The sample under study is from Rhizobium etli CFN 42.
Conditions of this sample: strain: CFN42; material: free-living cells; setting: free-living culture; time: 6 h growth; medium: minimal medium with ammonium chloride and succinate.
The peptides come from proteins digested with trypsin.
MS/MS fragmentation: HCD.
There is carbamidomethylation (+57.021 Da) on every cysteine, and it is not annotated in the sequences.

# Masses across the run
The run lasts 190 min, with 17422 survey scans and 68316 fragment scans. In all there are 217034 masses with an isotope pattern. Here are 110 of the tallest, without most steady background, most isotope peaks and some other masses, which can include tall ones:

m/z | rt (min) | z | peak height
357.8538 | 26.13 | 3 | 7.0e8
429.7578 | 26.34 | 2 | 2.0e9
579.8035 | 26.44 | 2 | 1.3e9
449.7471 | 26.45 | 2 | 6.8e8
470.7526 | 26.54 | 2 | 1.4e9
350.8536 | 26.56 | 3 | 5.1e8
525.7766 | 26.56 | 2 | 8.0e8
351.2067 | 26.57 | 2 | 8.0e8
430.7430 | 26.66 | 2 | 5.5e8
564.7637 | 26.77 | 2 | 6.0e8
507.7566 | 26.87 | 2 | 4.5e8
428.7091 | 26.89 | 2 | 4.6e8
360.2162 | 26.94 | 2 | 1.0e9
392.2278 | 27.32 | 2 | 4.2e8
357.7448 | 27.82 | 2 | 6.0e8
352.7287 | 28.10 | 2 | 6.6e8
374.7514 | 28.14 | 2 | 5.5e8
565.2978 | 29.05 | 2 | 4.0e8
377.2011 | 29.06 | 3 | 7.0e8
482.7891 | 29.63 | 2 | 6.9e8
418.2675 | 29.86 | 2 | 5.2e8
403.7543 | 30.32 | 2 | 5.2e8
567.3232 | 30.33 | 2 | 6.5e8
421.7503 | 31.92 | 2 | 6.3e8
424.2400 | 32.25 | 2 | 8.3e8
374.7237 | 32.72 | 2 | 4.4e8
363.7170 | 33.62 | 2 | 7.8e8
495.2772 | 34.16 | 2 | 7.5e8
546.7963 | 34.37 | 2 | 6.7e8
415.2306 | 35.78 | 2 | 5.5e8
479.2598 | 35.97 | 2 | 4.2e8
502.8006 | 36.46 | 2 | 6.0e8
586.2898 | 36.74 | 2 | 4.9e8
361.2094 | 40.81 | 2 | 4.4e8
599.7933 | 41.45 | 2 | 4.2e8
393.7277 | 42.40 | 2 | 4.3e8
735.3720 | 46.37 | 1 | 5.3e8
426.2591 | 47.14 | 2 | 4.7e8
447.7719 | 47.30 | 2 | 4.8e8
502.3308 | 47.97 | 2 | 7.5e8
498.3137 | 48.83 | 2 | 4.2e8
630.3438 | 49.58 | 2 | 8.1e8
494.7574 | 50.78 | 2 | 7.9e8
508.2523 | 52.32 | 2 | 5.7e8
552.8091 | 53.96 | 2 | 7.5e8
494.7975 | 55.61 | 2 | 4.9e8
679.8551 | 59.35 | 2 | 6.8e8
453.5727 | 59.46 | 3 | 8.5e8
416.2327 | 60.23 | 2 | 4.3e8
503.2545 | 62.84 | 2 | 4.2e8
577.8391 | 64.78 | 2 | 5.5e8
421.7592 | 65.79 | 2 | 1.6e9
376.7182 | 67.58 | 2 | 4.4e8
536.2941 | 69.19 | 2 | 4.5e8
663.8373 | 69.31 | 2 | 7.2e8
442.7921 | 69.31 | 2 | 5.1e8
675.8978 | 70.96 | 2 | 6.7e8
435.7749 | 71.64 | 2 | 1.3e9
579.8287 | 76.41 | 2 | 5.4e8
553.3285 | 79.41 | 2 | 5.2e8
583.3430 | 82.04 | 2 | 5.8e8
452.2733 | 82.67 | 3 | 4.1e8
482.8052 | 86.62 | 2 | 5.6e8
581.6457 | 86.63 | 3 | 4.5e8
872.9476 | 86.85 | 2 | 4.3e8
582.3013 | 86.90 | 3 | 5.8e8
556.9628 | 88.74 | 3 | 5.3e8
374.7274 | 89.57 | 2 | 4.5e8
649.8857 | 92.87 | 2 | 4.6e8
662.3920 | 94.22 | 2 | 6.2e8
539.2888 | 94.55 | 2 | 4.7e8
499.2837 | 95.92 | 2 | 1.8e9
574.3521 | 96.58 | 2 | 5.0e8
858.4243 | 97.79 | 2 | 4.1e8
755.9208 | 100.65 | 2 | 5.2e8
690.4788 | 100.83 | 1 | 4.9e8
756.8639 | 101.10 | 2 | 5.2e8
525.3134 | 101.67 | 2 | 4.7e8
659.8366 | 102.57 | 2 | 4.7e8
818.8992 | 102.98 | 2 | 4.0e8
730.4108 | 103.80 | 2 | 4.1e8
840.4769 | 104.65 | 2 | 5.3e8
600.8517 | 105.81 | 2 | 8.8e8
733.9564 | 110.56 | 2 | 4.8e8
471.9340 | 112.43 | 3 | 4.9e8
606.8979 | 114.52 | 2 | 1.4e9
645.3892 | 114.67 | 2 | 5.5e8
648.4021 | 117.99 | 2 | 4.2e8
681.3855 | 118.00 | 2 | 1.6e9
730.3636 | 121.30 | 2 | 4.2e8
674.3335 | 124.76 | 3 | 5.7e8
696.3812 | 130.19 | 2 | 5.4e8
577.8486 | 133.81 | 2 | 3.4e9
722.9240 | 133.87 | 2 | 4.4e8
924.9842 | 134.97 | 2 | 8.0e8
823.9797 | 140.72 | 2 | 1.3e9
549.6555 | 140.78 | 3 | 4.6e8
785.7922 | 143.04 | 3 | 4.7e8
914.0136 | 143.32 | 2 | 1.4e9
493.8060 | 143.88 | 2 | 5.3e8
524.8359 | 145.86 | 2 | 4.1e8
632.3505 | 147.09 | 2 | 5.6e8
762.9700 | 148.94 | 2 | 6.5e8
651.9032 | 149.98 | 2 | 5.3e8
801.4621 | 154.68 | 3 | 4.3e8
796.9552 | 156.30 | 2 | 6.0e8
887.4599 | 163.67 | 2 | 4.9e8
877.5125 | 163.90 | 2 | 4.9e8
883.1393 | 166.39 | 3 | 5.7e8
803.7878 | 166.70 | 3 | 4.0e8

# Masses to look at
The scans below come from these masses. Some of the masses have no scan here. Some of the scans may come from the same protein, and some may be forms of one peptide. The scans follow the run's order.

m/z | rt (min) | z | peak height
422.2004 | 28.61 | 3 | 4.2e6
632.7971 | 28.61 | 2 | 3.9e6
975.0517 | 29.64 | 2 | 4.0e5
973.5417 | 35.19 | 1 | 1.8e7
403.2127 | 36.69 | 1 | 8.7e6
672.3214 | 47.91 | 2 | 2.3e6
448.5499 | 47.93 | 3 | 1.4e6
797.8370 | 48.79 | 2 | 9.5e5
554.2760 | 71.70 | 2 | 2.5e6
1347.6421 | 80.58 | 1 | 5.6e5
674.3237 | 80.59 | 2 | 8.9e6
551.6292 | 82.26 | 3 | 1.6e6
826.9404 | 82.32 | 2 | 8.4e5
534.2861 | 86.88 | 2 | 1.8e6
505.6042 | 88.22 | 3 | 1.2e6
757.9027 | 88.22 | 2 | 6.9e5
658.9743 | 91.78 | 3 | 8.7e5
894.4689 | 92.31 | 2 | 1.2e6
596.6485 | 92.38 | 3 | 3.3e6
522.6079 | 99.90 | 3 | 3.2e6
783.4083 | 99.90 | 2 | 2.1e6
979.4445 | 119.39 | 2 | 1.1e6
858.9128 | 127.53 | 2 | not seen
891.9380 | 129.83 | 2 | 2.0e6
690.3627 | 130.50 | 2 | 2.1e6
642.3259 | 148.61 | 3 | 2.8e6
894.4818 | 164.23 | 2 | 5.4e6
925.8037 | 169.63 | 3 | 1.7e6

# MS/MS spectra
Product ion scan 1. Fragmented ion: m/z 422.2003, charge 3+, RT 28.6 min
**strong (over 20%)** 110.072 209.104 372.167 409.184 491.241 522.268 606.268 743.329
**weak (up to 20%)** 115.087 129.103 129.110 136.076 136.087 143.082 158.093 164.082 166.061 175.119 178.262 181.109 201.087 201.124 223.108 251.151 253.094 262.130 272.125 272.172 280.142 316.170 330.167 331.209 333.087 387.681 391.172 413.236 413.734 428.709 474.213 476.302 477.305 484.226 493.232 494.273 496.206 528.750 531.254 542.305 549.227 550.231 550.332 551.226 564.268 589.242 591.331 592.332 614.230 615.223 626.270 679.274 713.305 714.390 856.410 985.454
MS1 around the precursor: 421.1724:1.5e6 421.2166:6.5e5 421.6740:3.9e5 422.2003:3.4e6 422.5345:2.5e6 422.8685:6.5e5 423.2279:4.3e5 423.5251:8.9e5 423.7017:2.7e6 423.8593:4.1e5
Proposed sequence: HAAELHDCGVR (0.99)
Protein: GTP 3',8-cyclase (moaA, Q2K7L4)
Fragment matches: imm H 110.072, int(AA-CO) 115.087, int(AA) 143.082, y1-NH3 158.093, y1 175.119, a2 181.109, int(AE) 201.087, b2 209.104, int(LH) 251.151, int(HD) 253.094, b3-H2O 262.130, int(AAE) 272.125, b3 280.142, b6++ 330.167, y3 331.209, int(DCG) 333.087, y6++ 372.167, b7++ 387.681, b4-H2O 391.172, b4 409.184, y7++ 428.709, y4-NH3 474.213, y8-H2O++ 484.226, y4 491.241, y8++ 493.232, a5 494.273, b9++ 496.206, b5 522.268, y9++ 528.750, y10++ 564.268, y5-NH3 589.242, y5 606.268, y6 743.329, y7 856.410, y8 985.454

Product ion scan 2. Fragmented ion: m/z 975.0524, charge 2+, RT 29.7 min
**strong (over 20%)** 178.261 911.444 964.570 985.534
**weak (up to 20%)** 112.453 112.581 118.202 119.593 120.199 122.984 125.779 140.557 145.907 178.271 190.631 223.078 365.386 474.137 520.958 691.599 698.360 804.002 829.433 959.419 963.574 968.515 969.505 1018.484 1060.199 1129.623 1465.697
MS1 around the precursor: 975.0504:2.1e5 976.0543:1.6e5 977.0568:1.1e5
Proposed sequence: none found

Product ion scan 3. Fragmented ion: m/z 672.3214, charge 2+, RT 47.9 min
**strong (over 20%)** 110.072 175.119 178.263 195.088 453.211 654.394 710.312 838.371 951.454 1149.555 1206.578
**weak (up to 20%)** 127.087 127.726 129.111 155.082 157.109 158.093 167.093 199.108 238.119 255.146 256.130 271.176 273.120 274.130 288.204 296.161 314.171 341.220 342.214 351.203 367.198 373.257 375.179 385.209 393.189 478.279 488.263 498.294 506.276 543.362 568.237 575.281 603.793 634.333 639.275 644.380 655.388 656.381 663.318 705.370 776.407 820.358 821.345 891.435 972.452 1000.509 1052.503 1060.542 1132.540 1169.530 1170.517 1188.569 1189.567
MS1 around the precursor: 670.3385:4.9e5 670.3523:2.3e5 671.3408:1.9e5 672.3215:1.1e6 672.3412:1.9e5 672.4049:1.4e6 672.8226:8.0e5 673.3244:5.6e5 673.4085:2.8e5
Proposed sequence: HGPTLQAADYDR (0.99)
Protein: Hypothetical conserved protein (RHE_PF00104, Q2JZI9)
Fragment matches: imm H 110.072, int(GP-CO) 127.087, int(GP) 155.082, y1-H2O 157.109, y1-NH3 158.093, a2 167.093, y1 175.119, b2 195.088, int(PT) 199.108, int(GPT-H2O) 238.119, int(GPT) 256.130, y2-NH3 273.120, b3-H2O 274.130, b4-H2O 375.179, b4 393.189, y3 453.211, a5 478.279, b5-H2O 488.263, b5 506.276, y4 568.237, y10++ 575.281, y11++ 603.793, b6 634.333, y5 639.275, p-H2O++ 663.318, b7 705.370, y6 710.312, b8 776.407, y7-H2O 820.358, y7-NH3 821.345, y7 838.371, b9 891.435, y8 951.454, y9 1052.503, y10 1149.555, b11 1169.530, y11-H2O 1188.569, y11-H2O 13C 1189.567, y11 1206.578

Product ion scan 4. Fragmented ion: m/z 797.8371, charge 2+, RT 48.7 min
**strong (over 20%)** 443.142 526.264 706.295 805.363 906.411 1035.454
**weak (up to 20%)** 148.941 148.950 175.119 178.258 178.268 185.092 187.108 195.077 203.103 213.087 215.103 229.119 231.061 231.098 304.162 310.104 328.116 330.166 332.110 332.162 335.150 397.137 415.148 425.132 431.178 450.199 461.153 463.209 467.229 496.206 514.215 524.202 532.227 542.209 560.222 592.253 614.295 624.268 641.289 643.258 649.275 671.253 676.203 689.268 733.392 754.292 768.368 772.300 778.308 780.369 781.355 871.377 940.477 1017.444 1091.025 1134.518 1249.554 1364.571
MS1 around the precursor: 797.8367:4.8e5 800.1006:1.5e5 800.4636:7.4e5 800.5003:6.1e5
Proposed sequence: ETDDVETVGGEQCR (0.99)
Protein: Hypothetical conserved protein (RHE_CH01039, Q2KBD8)
Fragment matches: y1 175.119, int(DV-CO) 187.108, a2 203.103, b2-H2O 213.087, int(DV) 215.103, int(VE) 229.119, int(DD) 231.061, b2 231.098, b3-H2O 328.116, int(VET) 330.166, int(TDD) 332.110, y2 335.150, int(TDDV) 431.178, b4-H2O 443.142, b4 461.153, y3 463.209, a5 532.227, b5-H2O 542.209, b5 560.222, y4 592.253, y5 649.275, b6-H2O 671.253, b6 689.268, y6 706.295, b7-H2O 772.300, y7 805.363, b8-H2O 871.377, y8 906.411, y9-H2O 1017.444, y9 1035.454, y10 1134.518, y11 1249.554, y12 1364.571

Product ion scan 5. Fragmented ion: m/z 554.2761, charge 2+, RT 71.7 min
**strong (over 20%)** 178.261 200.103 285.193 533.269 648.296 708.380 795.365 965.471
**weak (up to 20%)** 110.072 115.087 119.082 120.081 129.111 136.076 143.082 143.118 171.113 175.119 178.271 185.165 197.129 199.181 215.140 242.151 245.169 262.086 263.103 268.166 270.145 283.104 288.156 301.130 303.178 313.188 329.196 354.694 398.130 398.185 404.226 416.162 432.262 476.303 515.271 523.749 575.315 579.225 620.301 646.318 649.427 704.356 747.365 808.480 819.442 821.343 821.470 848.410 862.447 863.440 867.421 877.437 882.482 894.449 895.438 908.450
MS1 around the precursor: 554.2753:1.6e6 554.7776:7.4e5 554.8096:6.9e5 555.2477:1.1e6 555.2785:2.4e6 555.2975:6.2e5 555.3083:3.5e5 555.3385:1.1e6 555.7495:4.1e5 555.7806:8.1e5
Proposed sequence: AAGLFDETQR (0.99)
Protein: Hypothetical conserved protein (RHE_PF00104, Q2JZI9)
Fragment matches: a2 115.087, imm F 120.081, b2 143.082, int(GL-CO) 143.118, int(GL) 171.113, y1 175.119, b3 200.103, int(AGL) 242.151, int(FD) 263.103, a4 285.193, y2 303.178, b4 313.188, y6++ 398.185, y3 404.226, y4 533.269, y5 648.296, y6 795.365, y7 908.450, y8 965.471
Further peaks fit a co-eluting peptide: TCTTMWPGR [z=2] - b2 262.086, y3 329.196, y4 515.271, y5 646.318, y6 747.365, y7 848.410

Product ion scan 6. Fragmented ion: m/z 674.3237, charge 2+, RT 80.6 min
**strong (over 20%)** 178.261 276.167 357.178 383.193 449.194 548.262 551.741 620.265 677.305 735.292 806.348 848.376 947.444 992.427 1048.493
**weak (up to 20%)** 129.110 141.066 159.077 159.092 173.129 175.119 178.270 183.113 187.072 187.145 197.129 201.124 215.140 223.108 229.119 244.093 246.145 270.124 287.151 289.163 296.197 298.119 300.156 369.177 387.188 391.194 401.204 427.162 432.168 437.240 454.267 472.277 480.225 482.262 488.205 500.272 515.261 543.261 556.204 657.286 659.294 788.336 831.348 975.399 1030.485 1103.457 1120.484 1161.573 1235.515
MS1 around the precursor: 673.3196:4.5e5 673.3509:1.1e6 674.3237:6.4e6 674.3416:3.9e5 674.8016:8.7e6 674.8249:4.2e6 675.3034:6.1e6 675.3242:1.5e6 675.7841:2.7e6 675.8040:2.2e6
Proposed sequence: GEITVLDNDDTR (0.99)
Protein: Flagellar motor switch protein FliN (fliN, Q2KCG8)
Fragment matches: a2 159.077, int(TV-CO) 173.129, y1 175.119, int(TV-H2O) 183.113, b2 187.072, int(IT-CO) 187.145, int(IT-H2O) 197.129, int(TV) 201.124, int(IT) 215.140, y2 276.167, b3 300.156, b4-H2O 383.193, y3 391.194, b4 401.204, a5 472.277, b5-H2O 482.262, b5 500.272, y5 620.265, y6 735.292, y7-NH3 831.348, y7 848.376, y8 947.444, y9-H2O 1030.485, y9 1048.493, y10 1161.573
Further peaks fit a co-eluting peptide: LDQWEEVCNR [z=2] - b2 229.119, y2 289.163, b3 357.178, y3 449.194, b4 543.261, y4 548.262, y5 677.305, y6 806.348, y7 992.427, y8 1120.484, y9 1235.515

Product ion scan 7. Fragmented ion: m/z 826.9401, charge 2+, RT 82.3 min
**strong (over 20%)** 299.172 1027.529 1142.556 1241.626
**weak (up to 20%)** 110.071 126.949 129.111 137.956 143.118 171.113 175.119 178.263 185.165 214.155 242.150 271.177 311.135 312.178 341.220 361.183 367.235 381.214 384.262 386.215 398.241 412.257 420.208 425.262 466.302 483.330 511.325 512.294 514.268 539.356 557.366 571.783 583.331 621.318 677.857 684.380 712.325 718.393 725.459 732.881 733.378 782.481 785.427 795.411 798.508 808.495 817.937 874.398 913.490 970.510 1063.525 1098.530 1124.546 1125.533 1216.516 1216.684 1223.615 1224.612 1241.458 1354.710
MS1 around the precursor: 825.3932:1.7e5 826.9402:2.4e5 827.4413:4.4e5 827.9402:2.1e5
Proposed sequence: GLQIVN[Deamidated]GGQTTASLHR (0.99)
Protein: Hypothetical conserved protein (RHE_PF00104, Q2JZI9)
Fragment matches: imm H 110.071, a2 143.118, b2 171.113, y1 175.119, int(LQ-CO) 214.155, int(LQ) 242.150, a3 271.177, b3 299.172, y2 312.178, int(QIV) 341.220, a4 384.262, b4 412.257, y3 425.262, a5 483.330, b5 511.325, y4 512.294, y10++ 514.268, y11++ 571.783, y5 583.331, y12++ 621.318, y13++ 677.857, y6 684.380, y14-H2O++ 732.881, y14-NH3++ 733.378, y7 785.427, p-H2O++ 817.937, y8 913.490, y9 970.510, y10 1027.529, y11-NH3 1125.533, y11 1142.556, y12-H2O 1223.615, y12-H2O 13C 1224.612, y12 1241.626, y13 1354.710

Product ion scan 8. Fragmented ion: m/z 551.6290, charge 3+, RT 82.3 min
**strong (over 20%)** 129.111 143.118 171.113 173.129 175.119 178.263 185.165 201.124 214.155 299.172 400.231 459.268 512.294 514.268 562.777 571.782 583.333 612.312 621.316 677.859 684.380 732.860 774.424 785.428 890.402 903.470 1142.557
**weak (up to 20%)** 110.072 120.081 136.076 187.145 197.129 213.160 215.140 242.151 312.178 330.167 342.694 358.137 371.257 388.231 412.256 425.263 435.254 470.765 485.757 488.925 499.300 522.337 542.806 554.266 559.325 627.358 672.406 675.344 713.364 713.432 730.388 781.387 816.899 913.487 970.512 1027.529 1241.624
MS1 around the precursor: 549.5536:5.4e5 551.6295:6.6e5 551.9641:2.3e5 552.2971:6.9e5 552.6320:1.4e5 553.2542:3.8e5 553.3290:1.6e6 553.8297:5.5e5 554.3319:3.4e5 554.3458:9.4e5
Same neutral mass as scan 7, in a different charge state and at about the same time. Recurring here: that scan's y9, y10, y10++, y11, y11++, y12, y12++ and y13++.
Proposed sequence: GLQIVN[Deamidated]GGQTTASLHR (0.99)
Protein: Hypothetical conserved protein (RHE_PF00104, Q2JZI9)
Fragment matches: imm H 110.072, a2 143.118, b2 171.113, int(SL-CO) 173.129, y1 175.119, int(IV-CO) 185.165, int(SL) 201.124, int(IV) 213.160, int(LQ-CO) 214.155, int(LQ) 242.151, b3 299.172, y2 312.178, y6++ 342.694, int(N[Deamidated]GGQ) 358.137, b4 412.256, y3 425.263, y9++ 485.757, y4 512.294, y10++ 514.268, y11-H2O++ 562.777, y11++ 571.782, y5 583.333, y12-H2O++ 612.312, y12++ 621.316, y13++ 677.859, y6 684.380, y7 785.428, y8 913.487, y9 970.512, y10 1027.529, y11 1142.557, y12 1241.624

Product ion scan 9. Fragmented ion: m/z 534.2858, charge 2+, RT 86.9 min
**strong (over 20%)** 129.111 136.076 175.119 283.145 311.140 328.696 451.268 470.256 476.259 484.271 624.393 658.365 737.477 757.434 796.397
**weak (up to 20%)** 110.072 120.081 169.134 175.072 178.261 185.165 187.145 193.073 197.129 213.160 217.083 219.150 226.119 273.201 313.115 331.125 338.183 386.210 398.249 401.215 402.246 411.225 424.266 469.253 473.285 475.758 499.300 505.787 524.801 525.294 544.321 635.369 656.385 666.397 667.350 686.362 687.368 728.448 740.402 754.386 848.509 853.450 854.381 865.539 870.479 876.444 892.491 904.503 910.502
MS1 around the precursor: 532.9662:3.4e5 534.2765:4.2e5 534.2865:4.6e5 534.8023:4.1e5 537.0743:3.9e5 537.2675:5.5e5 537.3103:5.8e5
Proposed sequence: YFVNAALNR (0.99)
Protein: Oligopeptide ABC transporter, permease protein (oppB, Q2K5M3)
Fragment matches: imm F 120.081, imm Y 136.076, y1 175.119, a2 283.145, b2 311.140, y3 402.246, y4 473.285, y5 544.321, y6 658.365, y7-NH3 740.402, y7 757.434, y8 904.503

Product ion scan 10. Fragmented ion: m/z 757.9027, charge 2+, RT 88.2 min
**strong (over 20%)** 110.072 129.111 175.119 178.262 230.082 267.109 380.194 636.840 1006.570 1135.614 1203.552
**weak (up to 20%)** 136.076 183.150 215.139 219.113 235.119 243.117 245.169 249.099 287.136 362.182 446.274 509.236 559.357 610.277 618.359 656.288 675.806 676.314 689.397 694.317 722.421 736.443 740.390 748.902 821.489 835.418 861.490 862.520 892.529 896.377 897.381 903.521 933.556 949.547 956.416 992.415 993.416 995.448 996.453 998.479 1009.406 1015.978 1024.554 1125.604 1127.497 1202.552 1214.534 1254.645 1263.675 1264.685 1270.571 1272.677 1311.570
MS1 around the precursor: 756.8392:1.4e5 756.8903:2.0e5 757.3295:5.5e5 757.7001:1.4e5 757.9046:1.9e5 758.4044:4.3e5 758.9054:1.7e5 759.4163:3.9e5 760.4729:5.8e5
Proposed sequence: LEHEGGAVYLTGLR (0.99)
Protein: Hypothetical conserved protein (RHE_PF00104, Q2JZI9)
Fragment matches: imm H 110.072, imm Y 136.076, y1 175.119, a2 215.139, int(EH-H2O) 249.099, int(EH) 267.109, b3-H2O 362.182, b3 380.194, y4 446.274, b4 509.236, y5 559.357, y12++ 636.840, b7 694.317, y6 722.421, p-H2O++ 748.902, y7 821.489, y8 892.529, y9 949.547, y10 1006.570, y11 1135.614, y12 1272.677

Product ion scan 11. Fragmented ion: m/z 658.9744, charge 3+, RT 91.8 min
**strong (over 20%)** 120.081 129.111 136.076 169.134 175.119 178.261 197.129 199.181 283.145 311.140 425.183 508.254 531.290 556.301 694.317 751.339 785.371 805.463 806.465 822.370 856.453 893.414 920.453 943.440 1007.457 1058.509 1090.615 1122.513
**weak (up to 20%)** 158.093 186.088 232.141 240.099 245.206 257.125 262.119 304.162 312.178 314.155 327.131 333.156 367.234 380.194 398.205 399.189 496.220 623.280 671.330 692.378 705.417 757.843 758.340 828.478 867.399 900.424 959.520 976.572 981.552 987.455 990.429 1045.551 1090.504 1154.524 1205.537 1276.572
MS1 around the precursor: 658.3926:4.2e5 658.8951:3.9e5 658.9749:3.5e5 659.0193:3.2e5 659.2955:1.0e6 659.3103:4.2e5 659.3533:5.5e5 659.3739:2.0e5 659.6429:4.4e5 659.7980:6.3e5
Proposed sequence: QNTVQQADFSANDPFHR (0.99)
Protein: Hypothetical conserved protein (RHE_PF00104, Q2JZI9)
Fragment matches: imm F 120.081, y1-NH3 158.093, y1 175.119, y2 312.178, b3-NH3 327.131, y4 556.301, y5 671.330, y13-H2O++ 757.843, y13-NH3++ 758.340, y6 785.371, b8-H2O 867.399, y8 943.440, y9 1090.504, y10 1205.537, y11 1276.572
Further peaks fit a co-eluting peptide: YFNAAGADFEGR [z=2] - y2 232.141, b2 311.140, b3 425.183, b4 496.220, y4 508.254, y5 623.280, y6 694.317, y7 751.339, y9 893.414, y10 1007.457, y11 1154.524

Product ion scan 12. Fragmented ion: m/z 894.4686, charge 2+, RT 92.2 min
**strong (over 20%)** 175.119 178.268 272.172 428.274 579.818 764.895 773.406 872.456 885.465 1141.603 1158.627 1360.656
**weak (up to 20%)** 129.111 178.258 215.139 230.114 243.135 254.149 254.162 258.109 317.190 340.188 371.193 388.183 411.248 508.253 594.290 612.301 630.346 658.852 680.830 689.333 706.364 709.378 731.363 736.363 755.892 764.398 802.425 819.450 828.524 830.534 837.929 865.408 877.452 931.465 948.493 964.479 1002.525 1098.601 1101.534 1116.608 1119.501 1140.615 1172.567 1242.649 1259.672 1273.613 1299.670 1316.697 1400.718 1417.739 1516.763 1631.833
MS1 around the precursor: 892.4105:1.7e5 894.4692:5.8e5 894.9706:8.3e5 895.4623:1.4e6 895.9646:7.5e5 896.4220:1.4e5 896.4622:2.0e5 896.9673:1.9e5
Proposed sequence: IEQTGTPLELYDRPR (0.99)
Protein: Probable sugar ABC transporter, ATP-binding protein (RHE_PC00104, Q2K1F1)
Fragment matches: y1 175.119, a2 215.139, int(QT) 230.114, b2 243.135, y2-H2O 254.162, int(EQ) 258.109, y2 272.172, int(PLE) 340.188, b3 371.193, int(QTGT) 388.183, y3-NH3 411.248, y3 428.274, y9++ 579.818, b6-H2O 612.301, y10++ 630.346, y11++ 658.852, y5-NH3 689.333, y5 706.364, y12++ 709.378, int(PLELYD) 731.363, y13-H2O++ 764.398, y13-NH3++ 764.895, y13++ 773.406, y6-NH3 802.425, y6 819.450, y14++ 837.929, p-H2O++ 885.465, y7-NH3 931.465, y7 948.493, y9-H2O 1140.615, y9-NH3 1141.603, y9 1158.627, y10-NH3 1242.649, y10 1259.672, y11-NH3 1299.670, y11 1316.697, b12 1360.656, y12-NH3 1400.718, y12 1417.739, b13 1516.763

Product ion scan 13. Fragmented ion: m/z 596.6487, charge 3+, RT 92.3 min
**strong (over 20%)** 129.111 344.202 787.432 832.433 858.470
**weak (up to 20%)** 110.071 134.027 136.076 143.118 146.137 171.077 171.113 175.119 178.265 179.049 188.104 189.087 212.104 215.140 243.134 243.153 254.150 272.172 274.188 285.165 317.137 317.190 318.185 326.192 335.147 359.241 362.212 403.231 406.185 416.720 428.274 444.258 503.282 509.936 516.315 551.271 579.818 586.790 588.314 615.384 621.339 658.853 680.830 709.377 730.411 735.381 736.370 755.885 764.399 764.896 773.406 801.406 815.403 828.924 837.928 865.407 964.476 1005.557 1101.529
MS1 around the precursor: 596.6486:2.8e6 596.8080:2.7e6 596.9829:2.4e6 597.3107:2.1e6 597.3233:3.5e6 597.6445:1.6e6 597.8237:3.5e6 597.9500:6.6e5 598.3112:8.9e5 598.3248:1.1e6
Same neutral mass as scan 12, in a different charge state and at about the same time. The peaks in common include that scan's y1, y2, y3, y9++, y11++, y12++, y13++ and y14++.
Proposed sequence: IEQTGTPLELYDRPR (0.99)
Protein: Probable sugar ABC transporter, ATP-binding protein (RHE_PC00104, Q2K1F1)
Fragment matches: imm Y 136.076, y1 175.119, a2 215.140, b2 243.134, y2 272.172, y3 428.274, y9++ 579.818, y10-H2O++ 621.339, y11++ 658.853, y12++ 709.377, y13-H2O++ 764.399, y13-NH3++ 764.896, y13++ 773.406, y14-H2O++ 828.924, y14++ 837.928

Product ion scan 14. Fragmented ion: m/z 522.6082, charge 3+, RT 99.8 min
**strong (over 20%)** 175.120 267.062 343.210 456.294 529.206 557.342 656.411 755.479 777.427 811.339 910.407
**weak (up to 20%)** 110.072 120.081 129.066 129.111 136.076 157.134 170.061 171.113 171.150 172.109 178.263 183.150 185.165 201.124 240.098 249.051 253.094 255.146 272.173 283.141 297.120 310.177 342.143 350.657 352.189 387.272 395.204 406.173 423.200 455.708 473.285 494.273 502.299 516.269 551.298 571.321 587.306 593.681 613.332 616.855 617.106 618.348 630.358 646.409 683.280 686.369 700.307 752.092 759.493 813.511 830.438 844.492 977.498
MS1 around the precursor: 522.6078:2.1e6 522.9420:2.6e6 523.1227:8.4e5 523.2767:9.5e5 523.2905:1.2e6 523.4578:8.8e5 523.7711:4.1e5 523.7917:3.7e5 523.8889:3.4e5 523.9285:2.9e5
Proposed sequence: HDFEPGQVVTIAPR (0.99)
Protein: Probable sugar ABC transporter, ATP-binding protein (RHE_PC00104, Q2K1F1)
Fragment matches: imm H 110.072, imm F 120.081, y3++ 172.109, y1 175.120, int(VT) 201.124, b2 253.094, y2-NH3 255.146, y2 272.173, int(PGQ) 283.141, b6++ 342.143, y3 343.210, b7++ 406.173, b8++ 455.708, y4 456.294, b4 529.206, y5 557.342, y6 656.411, b6 683.280, y7 755.479, b7 811.339, b8 910.407

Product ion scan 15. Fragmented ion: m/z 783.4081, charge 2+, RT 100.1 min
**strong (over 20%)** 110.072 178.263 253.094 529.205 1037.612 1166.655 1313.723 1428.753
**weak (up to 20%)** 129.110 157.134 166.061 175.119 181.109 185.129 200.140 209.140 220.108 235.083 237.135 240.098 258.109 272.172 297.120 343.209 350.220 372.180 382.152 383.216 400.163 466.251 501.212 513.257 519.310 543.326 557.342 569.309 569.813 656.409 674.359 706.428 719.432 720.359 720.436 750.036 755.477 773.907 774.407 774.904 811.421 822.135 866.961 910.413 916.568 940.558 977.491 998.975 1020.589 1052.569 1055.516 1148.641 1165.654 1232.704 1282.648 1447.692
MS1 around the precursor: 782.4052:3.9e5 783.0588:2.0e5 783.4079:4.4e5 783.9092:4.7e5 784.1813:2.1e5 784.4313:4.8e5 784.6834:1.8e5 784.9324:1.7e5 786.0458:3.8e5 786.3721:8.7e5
The same neutral mass as scan 14, at another charge and at about the same time. The peaks in common include scan 14's b4, b8, y1, y2, y3, y5, y6 and y7.
Proposed sequence: HDFEPGQVVTIAPR (0.99)
Protein: Probable sugar ABC transporter, ATP-binding protein (RHE_PC00104, Q2K1F1)
Fragment matches: imm H 110.072, int(IA-CO) 157.134, y1 175.119, int(IA) 185.129, b2-H2O 235.083, b2 253.094, y2 272.172, y3 343.209, b3-H2O 382.152, b3 400.163, a4 501.212, y10++ 519.310, b4 529.205, y5 557.342, y6 656.409, y7 755.477, p-H2O++ 774.407, p-H2O++ 13C 774.904, b8 910.413, y9 940.558, y10-NH3 1020.589, y10 1037.612, y11-H2O 1148.641, y11 1166.655, y12 1313.723, y13 1428.753

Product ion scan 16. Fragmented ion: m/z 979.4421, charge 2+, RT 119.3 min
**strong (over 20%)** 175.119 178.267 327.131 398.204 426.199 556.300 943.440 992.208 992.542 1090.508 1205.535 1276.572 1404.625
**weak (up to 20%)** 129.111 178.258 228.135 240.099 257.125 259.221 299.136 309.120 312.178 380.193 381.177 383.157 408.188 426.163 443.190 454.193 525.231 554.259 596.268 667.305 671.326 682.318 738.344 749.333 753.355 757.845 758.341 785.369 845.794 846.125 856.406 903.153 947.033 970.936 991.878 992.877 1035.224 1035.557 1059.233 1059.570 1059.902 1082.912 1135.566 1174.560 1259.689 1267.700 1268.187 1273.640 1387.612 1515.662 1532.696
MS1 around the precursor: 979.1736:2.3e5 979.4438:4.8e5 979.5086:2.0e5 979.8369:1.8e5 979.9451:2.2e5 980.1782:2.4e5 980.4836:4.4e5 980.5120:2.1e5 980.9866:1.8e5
Against scan 11, the neutral mass is about 17.03 Da lighter. Recurring here: that scan's y2, y4, y5, y6, y8, y9, y10 and y11.
Proposed sequence: [Gln->pyro-Glu]-QNTVQQADFSANDPFHR (0.99)
Protein: Hypothetical conserved protein (RHE_PF00104, Q2JZI9)
Fragment matches: y1 175.119, int(VQ) 228.135, int(QQ) 257.125, a3 299.136, b3-H2O 309.120, y2 312.178, b3 327.131, a4 398.204, b4-H2O 408.188, b4 426.199, int(QQAD) 443.190, b5 554.259, y4 556.300, y5 671.326, b6 682.318, b7 753.355, y13-H2O++ 757.845, y13-NH3++ 758.341, y6 785.369, y7 856.406, y8 943.440, p-NH3++ 970.936, y9 1090.508, y10 1205.535, y11 1276.572, y12-NH3 1387.612, y12 1404.625, y13-NH3 1515.662, y13 1532.696

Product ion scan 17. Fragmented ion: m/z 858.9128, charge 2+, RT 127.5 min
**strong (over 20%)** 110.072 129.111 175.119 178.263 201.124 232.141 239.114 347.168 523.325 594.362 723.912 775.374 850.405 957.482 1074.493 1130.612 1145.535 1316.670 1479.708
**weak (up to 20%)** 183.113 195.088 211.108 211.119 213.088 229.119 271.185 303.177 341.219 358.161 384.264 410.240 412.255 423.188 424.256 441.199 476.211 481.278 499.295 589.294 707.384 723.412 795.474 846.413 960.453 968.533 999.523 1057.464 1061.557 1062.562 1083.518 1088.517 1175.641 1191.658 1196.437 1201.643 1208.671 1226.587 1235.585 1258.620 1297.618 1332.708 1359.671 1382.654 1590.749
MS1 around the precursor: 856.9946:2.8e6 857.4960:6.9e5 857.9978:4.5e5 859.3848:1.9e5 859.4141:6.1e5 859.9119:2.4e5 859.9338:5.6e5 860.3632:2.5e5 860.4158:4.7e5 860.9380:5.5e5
Proposed sequence: EVETLANNAWLEN[Deamidated]GR (0.99)
Protein: Hypothetical conserved protein (RHE_PF00104, Q2JZI9)
Fragment matches: y1 175.119, a2 201.124, b2-H2O 211.108, b2 229.119, y2 232.141, y3 347.168, b3 358.161, b4-H2O 441.199, y4 476.211, y5 589.294, y6 775.374, y7 846.413, p-NH3++ 850.405, y8 960.453, y9-NH3 1057.464, y9 1074.493, y10 1145.535, y11 1258.620, y12 1359.671

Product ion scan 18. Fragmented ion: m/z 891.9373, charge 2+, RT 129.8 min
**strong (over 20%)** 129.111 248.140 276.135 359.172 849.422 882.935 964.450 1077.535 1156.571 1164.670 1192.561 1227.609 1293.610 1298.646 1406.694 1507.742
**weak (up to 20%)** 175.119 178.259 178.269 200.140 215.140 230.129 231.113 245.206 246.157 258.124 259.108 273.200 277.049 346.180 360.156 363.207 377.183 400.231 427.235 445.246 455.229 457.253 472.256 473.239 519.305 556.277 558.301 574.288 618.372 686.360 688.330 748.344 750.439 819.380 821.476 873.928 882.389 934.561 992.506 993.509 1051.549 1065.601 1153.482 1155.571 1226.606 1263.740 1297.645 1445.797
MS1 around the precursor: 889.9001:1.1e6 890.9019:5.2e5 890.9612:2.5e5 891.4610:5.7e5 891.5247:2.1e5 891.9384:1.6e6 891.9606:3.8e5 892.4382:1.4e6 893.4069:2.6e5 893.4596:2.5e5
Proposed sequence: QFTLTDIDYQTGGPAR (0.99)
Protein: GTP 3',8-cyclase (moaA, Q2K7L4)
Fragment matches: y1 175.119, int(TL) 215.140, y2 246.157, a2 248.140, b2-H2O 258.124, b2-NH3 259.108, b2 276.135, b3-H2O 359.172, b3-NH3 360.156, b3 377.183, y4 400.231, y5 457.253, b4-H2O 472.256, b4-NH3 473.239, y6 558.301, b5-NH3 574.288, y7 686.360, b6-H2O 688.330, y8 849.422, p-H2O++ 882.935, y9 964.450, y10 1077.535, y11 1192.561, y12 1293.610, y13 1406.694, y14 1507.742

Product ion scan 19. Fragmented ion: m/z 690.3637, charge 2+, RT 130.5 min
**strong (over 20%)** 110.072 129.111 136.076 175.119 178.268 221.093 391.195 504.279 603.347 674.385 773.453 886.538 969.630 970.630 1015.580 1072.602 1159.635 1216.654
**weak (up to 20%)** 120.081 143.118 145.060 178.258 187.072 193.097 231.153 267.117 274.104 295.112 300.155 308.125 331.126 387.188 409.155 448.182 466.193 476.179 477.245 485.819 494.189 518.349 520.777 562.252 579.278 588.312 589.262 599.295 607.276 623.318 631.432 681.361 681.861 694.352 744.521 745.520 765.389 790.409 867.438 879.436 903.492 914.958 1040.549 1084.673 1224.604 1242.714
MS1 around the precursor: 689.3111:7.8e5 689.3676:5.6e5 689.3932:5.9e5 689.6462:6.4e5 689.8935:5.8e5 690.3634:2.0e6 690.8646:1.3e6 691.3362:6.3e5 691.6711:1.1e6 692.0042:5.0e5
Proposed sequence: YGSGELVAVLSER (0.99)
Protein: Probable sugar ABC transporter, ATP-binding protein (RHE_PC00104, Q2K1F1)
Fragment matches: imm Y 136.076, int(GS) 145.060, y1 175.119, int(GE) 187.072, a2 193.097, b2 221.093, int(SGE) 274.104, int(GEL) 300.155, b3 308.125, int(GSGE) 331.126, int(SGEL) 387.188, y3 391.195, a5 466.193, b5-H2O 476.179, b5 494.189, y4 504.279, a6 579.278, b6-H2O 589.262, y5 603.347, b6 607.276, y6 674.385, p-H2O++ 681.361, p-H2O++ 13C 681.861, y7 773.453, y8 886.538, y9 1015.580, y10 1072.602, y11 1159.635, y12 1216.654

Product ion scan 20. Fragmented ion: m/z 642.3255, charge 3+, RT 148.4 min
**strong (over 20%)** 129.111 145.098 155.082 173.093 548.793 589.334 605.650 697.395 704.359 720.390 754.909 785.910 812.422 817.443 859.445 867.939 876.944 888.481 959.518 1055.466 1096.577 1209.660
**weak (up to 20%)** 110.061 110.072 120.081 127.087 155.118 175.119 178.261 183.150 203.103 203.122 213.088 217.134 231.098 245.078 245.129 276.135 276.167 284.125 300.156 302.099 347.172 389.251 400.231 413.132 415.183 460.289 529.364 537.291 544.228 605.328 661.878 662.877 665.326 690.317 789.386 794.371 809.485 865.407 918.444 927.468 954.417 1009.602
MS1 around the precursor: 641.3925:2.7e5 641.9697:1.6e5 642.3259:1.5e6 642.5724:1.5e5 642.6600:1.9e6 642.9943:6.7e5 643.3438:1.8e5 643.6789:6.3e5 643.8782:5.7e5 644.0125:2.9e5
Proposed sequence: ATEDDALLHAAIDEAITR (0.99)
Protein: GTP 3',8-cyclase (moaA, Q2K7L4)
Fragment matches: imm H 110.072, a2 145.098, b2-H2O 155.082, b2 173.093, y1 175.119, int(TE-CO) 203.103, int(TE-H2O) 213.088, int(TE) 231.098, int(ED) 245.078, y2 276.167, b3-H2O 284.125, int(DAL) 300.156, int(DDA) 302.099, y3 389.251, int(DDAL) 415.183, y4 460.289, y10++ 548.793, y5 589.334, y11++ 605.328, y12++ 661.878, y13++ 697.395, y6 704.359, y14++ 754.909, y15++ 812.422, y7 817.443, y16-H2O++ 867.939, y16++ 876.944, y8 888.481, y17++ 927.468, y9 959.518, y10 1096.577, y11 1209.660

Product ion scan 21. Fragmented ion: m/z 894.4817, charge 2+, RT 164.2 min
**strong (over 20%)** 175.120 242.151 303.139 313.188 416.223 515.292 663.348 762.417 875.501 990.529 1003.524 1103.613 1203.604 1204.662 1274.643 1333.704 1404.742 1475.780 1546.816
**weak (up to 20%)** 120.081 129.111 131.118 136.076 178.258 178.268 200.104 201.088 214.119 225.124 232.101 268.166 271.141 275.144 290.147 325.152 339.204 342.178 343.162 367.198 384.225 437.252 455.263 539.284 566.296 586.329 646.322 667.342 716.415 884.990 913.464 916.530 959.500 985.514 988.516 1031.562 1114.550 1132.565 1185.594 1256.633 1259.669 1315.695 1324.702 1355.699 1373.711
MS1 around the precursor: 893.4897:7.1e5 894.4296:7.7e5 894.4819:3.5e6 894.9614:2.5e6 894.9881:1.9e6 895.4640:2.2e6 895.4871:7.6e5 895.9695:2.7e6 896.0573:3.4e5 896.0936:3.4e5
Proposed sequence: LQAAAETLDLVPYLDR (0.99)
Protein: Probable sugar ABC transporter, ATP-binding protein (RHE_PC00104, Q2K1F1)
Fragment matches: imm Y 136.076, y1 175.120, int(QA) 200.104, int(AE) 201.088, int(AAA) 214.119, b2-NH3 225.124, b2 242.151, int(QAA) 271.141, y2 290.147, b3 313.188, int(QAAA) 342.178, int(AAAE) 343.162, b4-NH3 367.198, b4 384.225, b5-H2O 437.252, b5 455.263, y4 566.296, y5-NH3 646.322, y5 663.348, y6 762.417, y7 875.501, b9 913.464, y8 990.529, y9 1103.613, y10 1204.662, y11-H2O 1315.695, y11 1333.704, y12 1404.742, y13 1475.780, y14 1546.816

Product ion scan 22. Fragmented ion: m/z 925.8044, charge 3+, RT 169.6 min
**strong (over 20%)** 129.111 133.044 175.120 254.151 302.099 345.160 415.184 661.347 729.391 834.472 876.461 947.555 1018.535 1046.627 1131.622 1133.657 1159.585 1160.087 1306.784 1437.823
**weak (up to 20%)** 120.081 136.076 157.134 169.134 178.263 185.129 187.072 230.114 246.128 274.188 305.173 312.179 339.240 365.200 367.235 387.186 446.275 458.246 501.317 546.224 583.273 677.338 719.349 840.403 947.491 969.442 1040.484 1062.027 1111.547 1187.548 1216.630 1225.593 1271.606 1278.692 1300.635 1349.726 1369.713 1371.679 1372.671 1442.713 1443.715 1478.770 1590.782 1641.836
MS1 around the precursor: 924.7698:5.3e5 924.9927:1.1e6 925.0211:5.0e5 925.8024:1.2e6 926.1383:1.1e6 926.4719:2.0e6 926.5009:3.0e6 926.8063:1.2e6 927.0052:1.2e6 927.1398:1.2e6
Proposed sequence: IACLPVASGAGHYEAFLAAFPGEALSR (0.99)
Protein: Hypothetical conserved protein (RHE_PF00104, Q2JZI9)
Fragment matches: imm F 120.081, imm C(cam) 133.044, imm Y 136.076, a2 157.134, y1 175.120, b2 185.129, b3 345.160, y7++ 365.200, y4 446.275, b4 458.246, y7 729.391, y8 876.461, y9 947.491, y10 1018.535, y11 1131.622, y23++ 1159.585, y23++ 13C 1160.087, y12 1278.692, y13 1349.726, y14 1478.770, y15 1641.836

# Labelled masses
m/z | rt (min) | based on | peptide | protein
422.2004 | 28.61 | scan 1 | HAAELHDCGVR | moaA
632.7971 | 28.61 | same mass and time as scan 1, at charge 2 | HAAELHDCGVR | moaA
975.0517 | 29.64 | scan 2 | no label | -
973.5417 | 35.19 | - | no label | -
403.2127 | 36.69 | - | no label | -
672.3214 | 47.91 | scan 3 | HGPTLQAADYDR | Hypothetical conserved protein (Q2JZI9)
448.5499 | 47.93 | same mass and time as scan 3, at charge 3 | HGPTLQAADYDR | Hypothetical conserved protein (Q2JZI9)
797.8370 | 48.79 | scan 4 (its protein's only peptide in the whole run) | ETDDVETVGGEQCR | Hypothetical conserved protein (Q2KBD8) (rests on one peptide)
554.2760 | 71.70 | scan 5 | AAGLFDETQR | Hypothetical conserved protein (Q2JZI9)
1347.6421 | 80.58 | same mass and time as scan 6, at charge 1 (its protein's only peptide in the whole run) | GEITVLDNDDTR | fliN (rests on one peptide)
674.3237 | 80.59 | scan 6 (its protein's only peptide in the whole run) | GEITVLDNDDTR | fliN (rests on one peptide)
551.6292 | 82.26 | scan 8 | GLQIVN[Deamidated]GGQTTASLHR | Hypothetical conserved protein (Q2JZI9)
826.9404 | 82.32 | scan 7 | GLQIVN[Deamidated]GGQTTASLHR | Hypothetical conserved protein (Q2JZI9)
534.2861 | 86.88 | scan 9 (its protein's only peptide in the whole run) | YFVNAALNR | oppB (rests on one peptide)
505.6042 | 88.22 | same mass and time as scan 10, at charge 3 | LEHEGGAVYLTGLR | Hypothetical conserved protein (Q2JZI9)
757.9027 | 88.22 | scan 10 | LEHEGGAVYLTGLR | Hypothetical conserved protein (Q2JZI9)
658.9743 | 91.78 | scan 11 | QNTVQQADFSANDPFHR | Hypothetical conserved protein (Q2JZI9)
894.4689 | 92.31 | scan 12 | IEQTGTPLELYDRPR | Probable sugar ABC transporter, ATP-binding protein (Q2K1F1)
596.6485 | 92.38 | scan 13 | IEQTGTPLELYDRPR | Probable sugar ABC transporter, ATP-binding protein (Q2K1F1)
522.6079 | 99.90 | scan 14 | HDFEPGQVVTIAPR | Probable sugar ABC transporter, ATP-binding protein (Q2K1F1)
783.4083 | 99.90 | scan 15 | HDFEPGQVVTIAPR | Probable sugar ABC transporter, ATP-binding protein (Q2K1F1)
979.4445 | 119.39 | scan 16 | [Gln->pyro-Glu]-QNTVQQADFSANDPFHR | Hypothetical conserved protein (Q2JZI9)
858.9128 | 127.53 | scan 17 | EVETLANNAWLEN[Deamidated]GR | Hypothetical conserved protein (Q2JZI9)
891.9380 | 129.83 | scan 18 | QFTLTDIDYQTGGPAR | moaA
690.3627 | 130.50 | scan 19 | YGSGELVAVLSER | Probable sugar ABC transporter, ATP-binding protein (Q2K1F1)
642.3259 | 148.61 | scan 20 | ATEDDALLHAAIDEAITR | moaA
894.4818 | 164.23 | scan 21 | LQAAAETLDLVPYLDR | Probable sugar ABC transporter, ATP-binding protein (Q2K1F1)
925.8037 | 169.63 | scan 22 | IACLPVASGAGHYEAFLAAFPGEALSR | Hypothetical conserved protein (Q2JZI9)

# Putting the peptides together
- Scans 1, 18 and 20: 3 peptides of GTP 3',8-cyclase (moaA, Q2K7L4). These scans cover residues 124-134, 235-250 and 304-321 of its 348 residues.
- Scans 3, 5, 7, 8, 10, 11, 16, 17 and 22: 7 peptides of Hypothetical conserved protein (RHE_PF00104, Q2JZI9). These scans cover residues 207-233, 290-319, 359-390, 603-614 and 679-688 of its 691 residues.
- Scans 12, 13, 14, 15, 19 and 21: 4 peptides of Probable sugar ABC transporter, ATP-binding protein (RHE_PC00104, Q2K1F1). These scans cover residues 114-129, 212-226 and 311-337 of its 355 residues.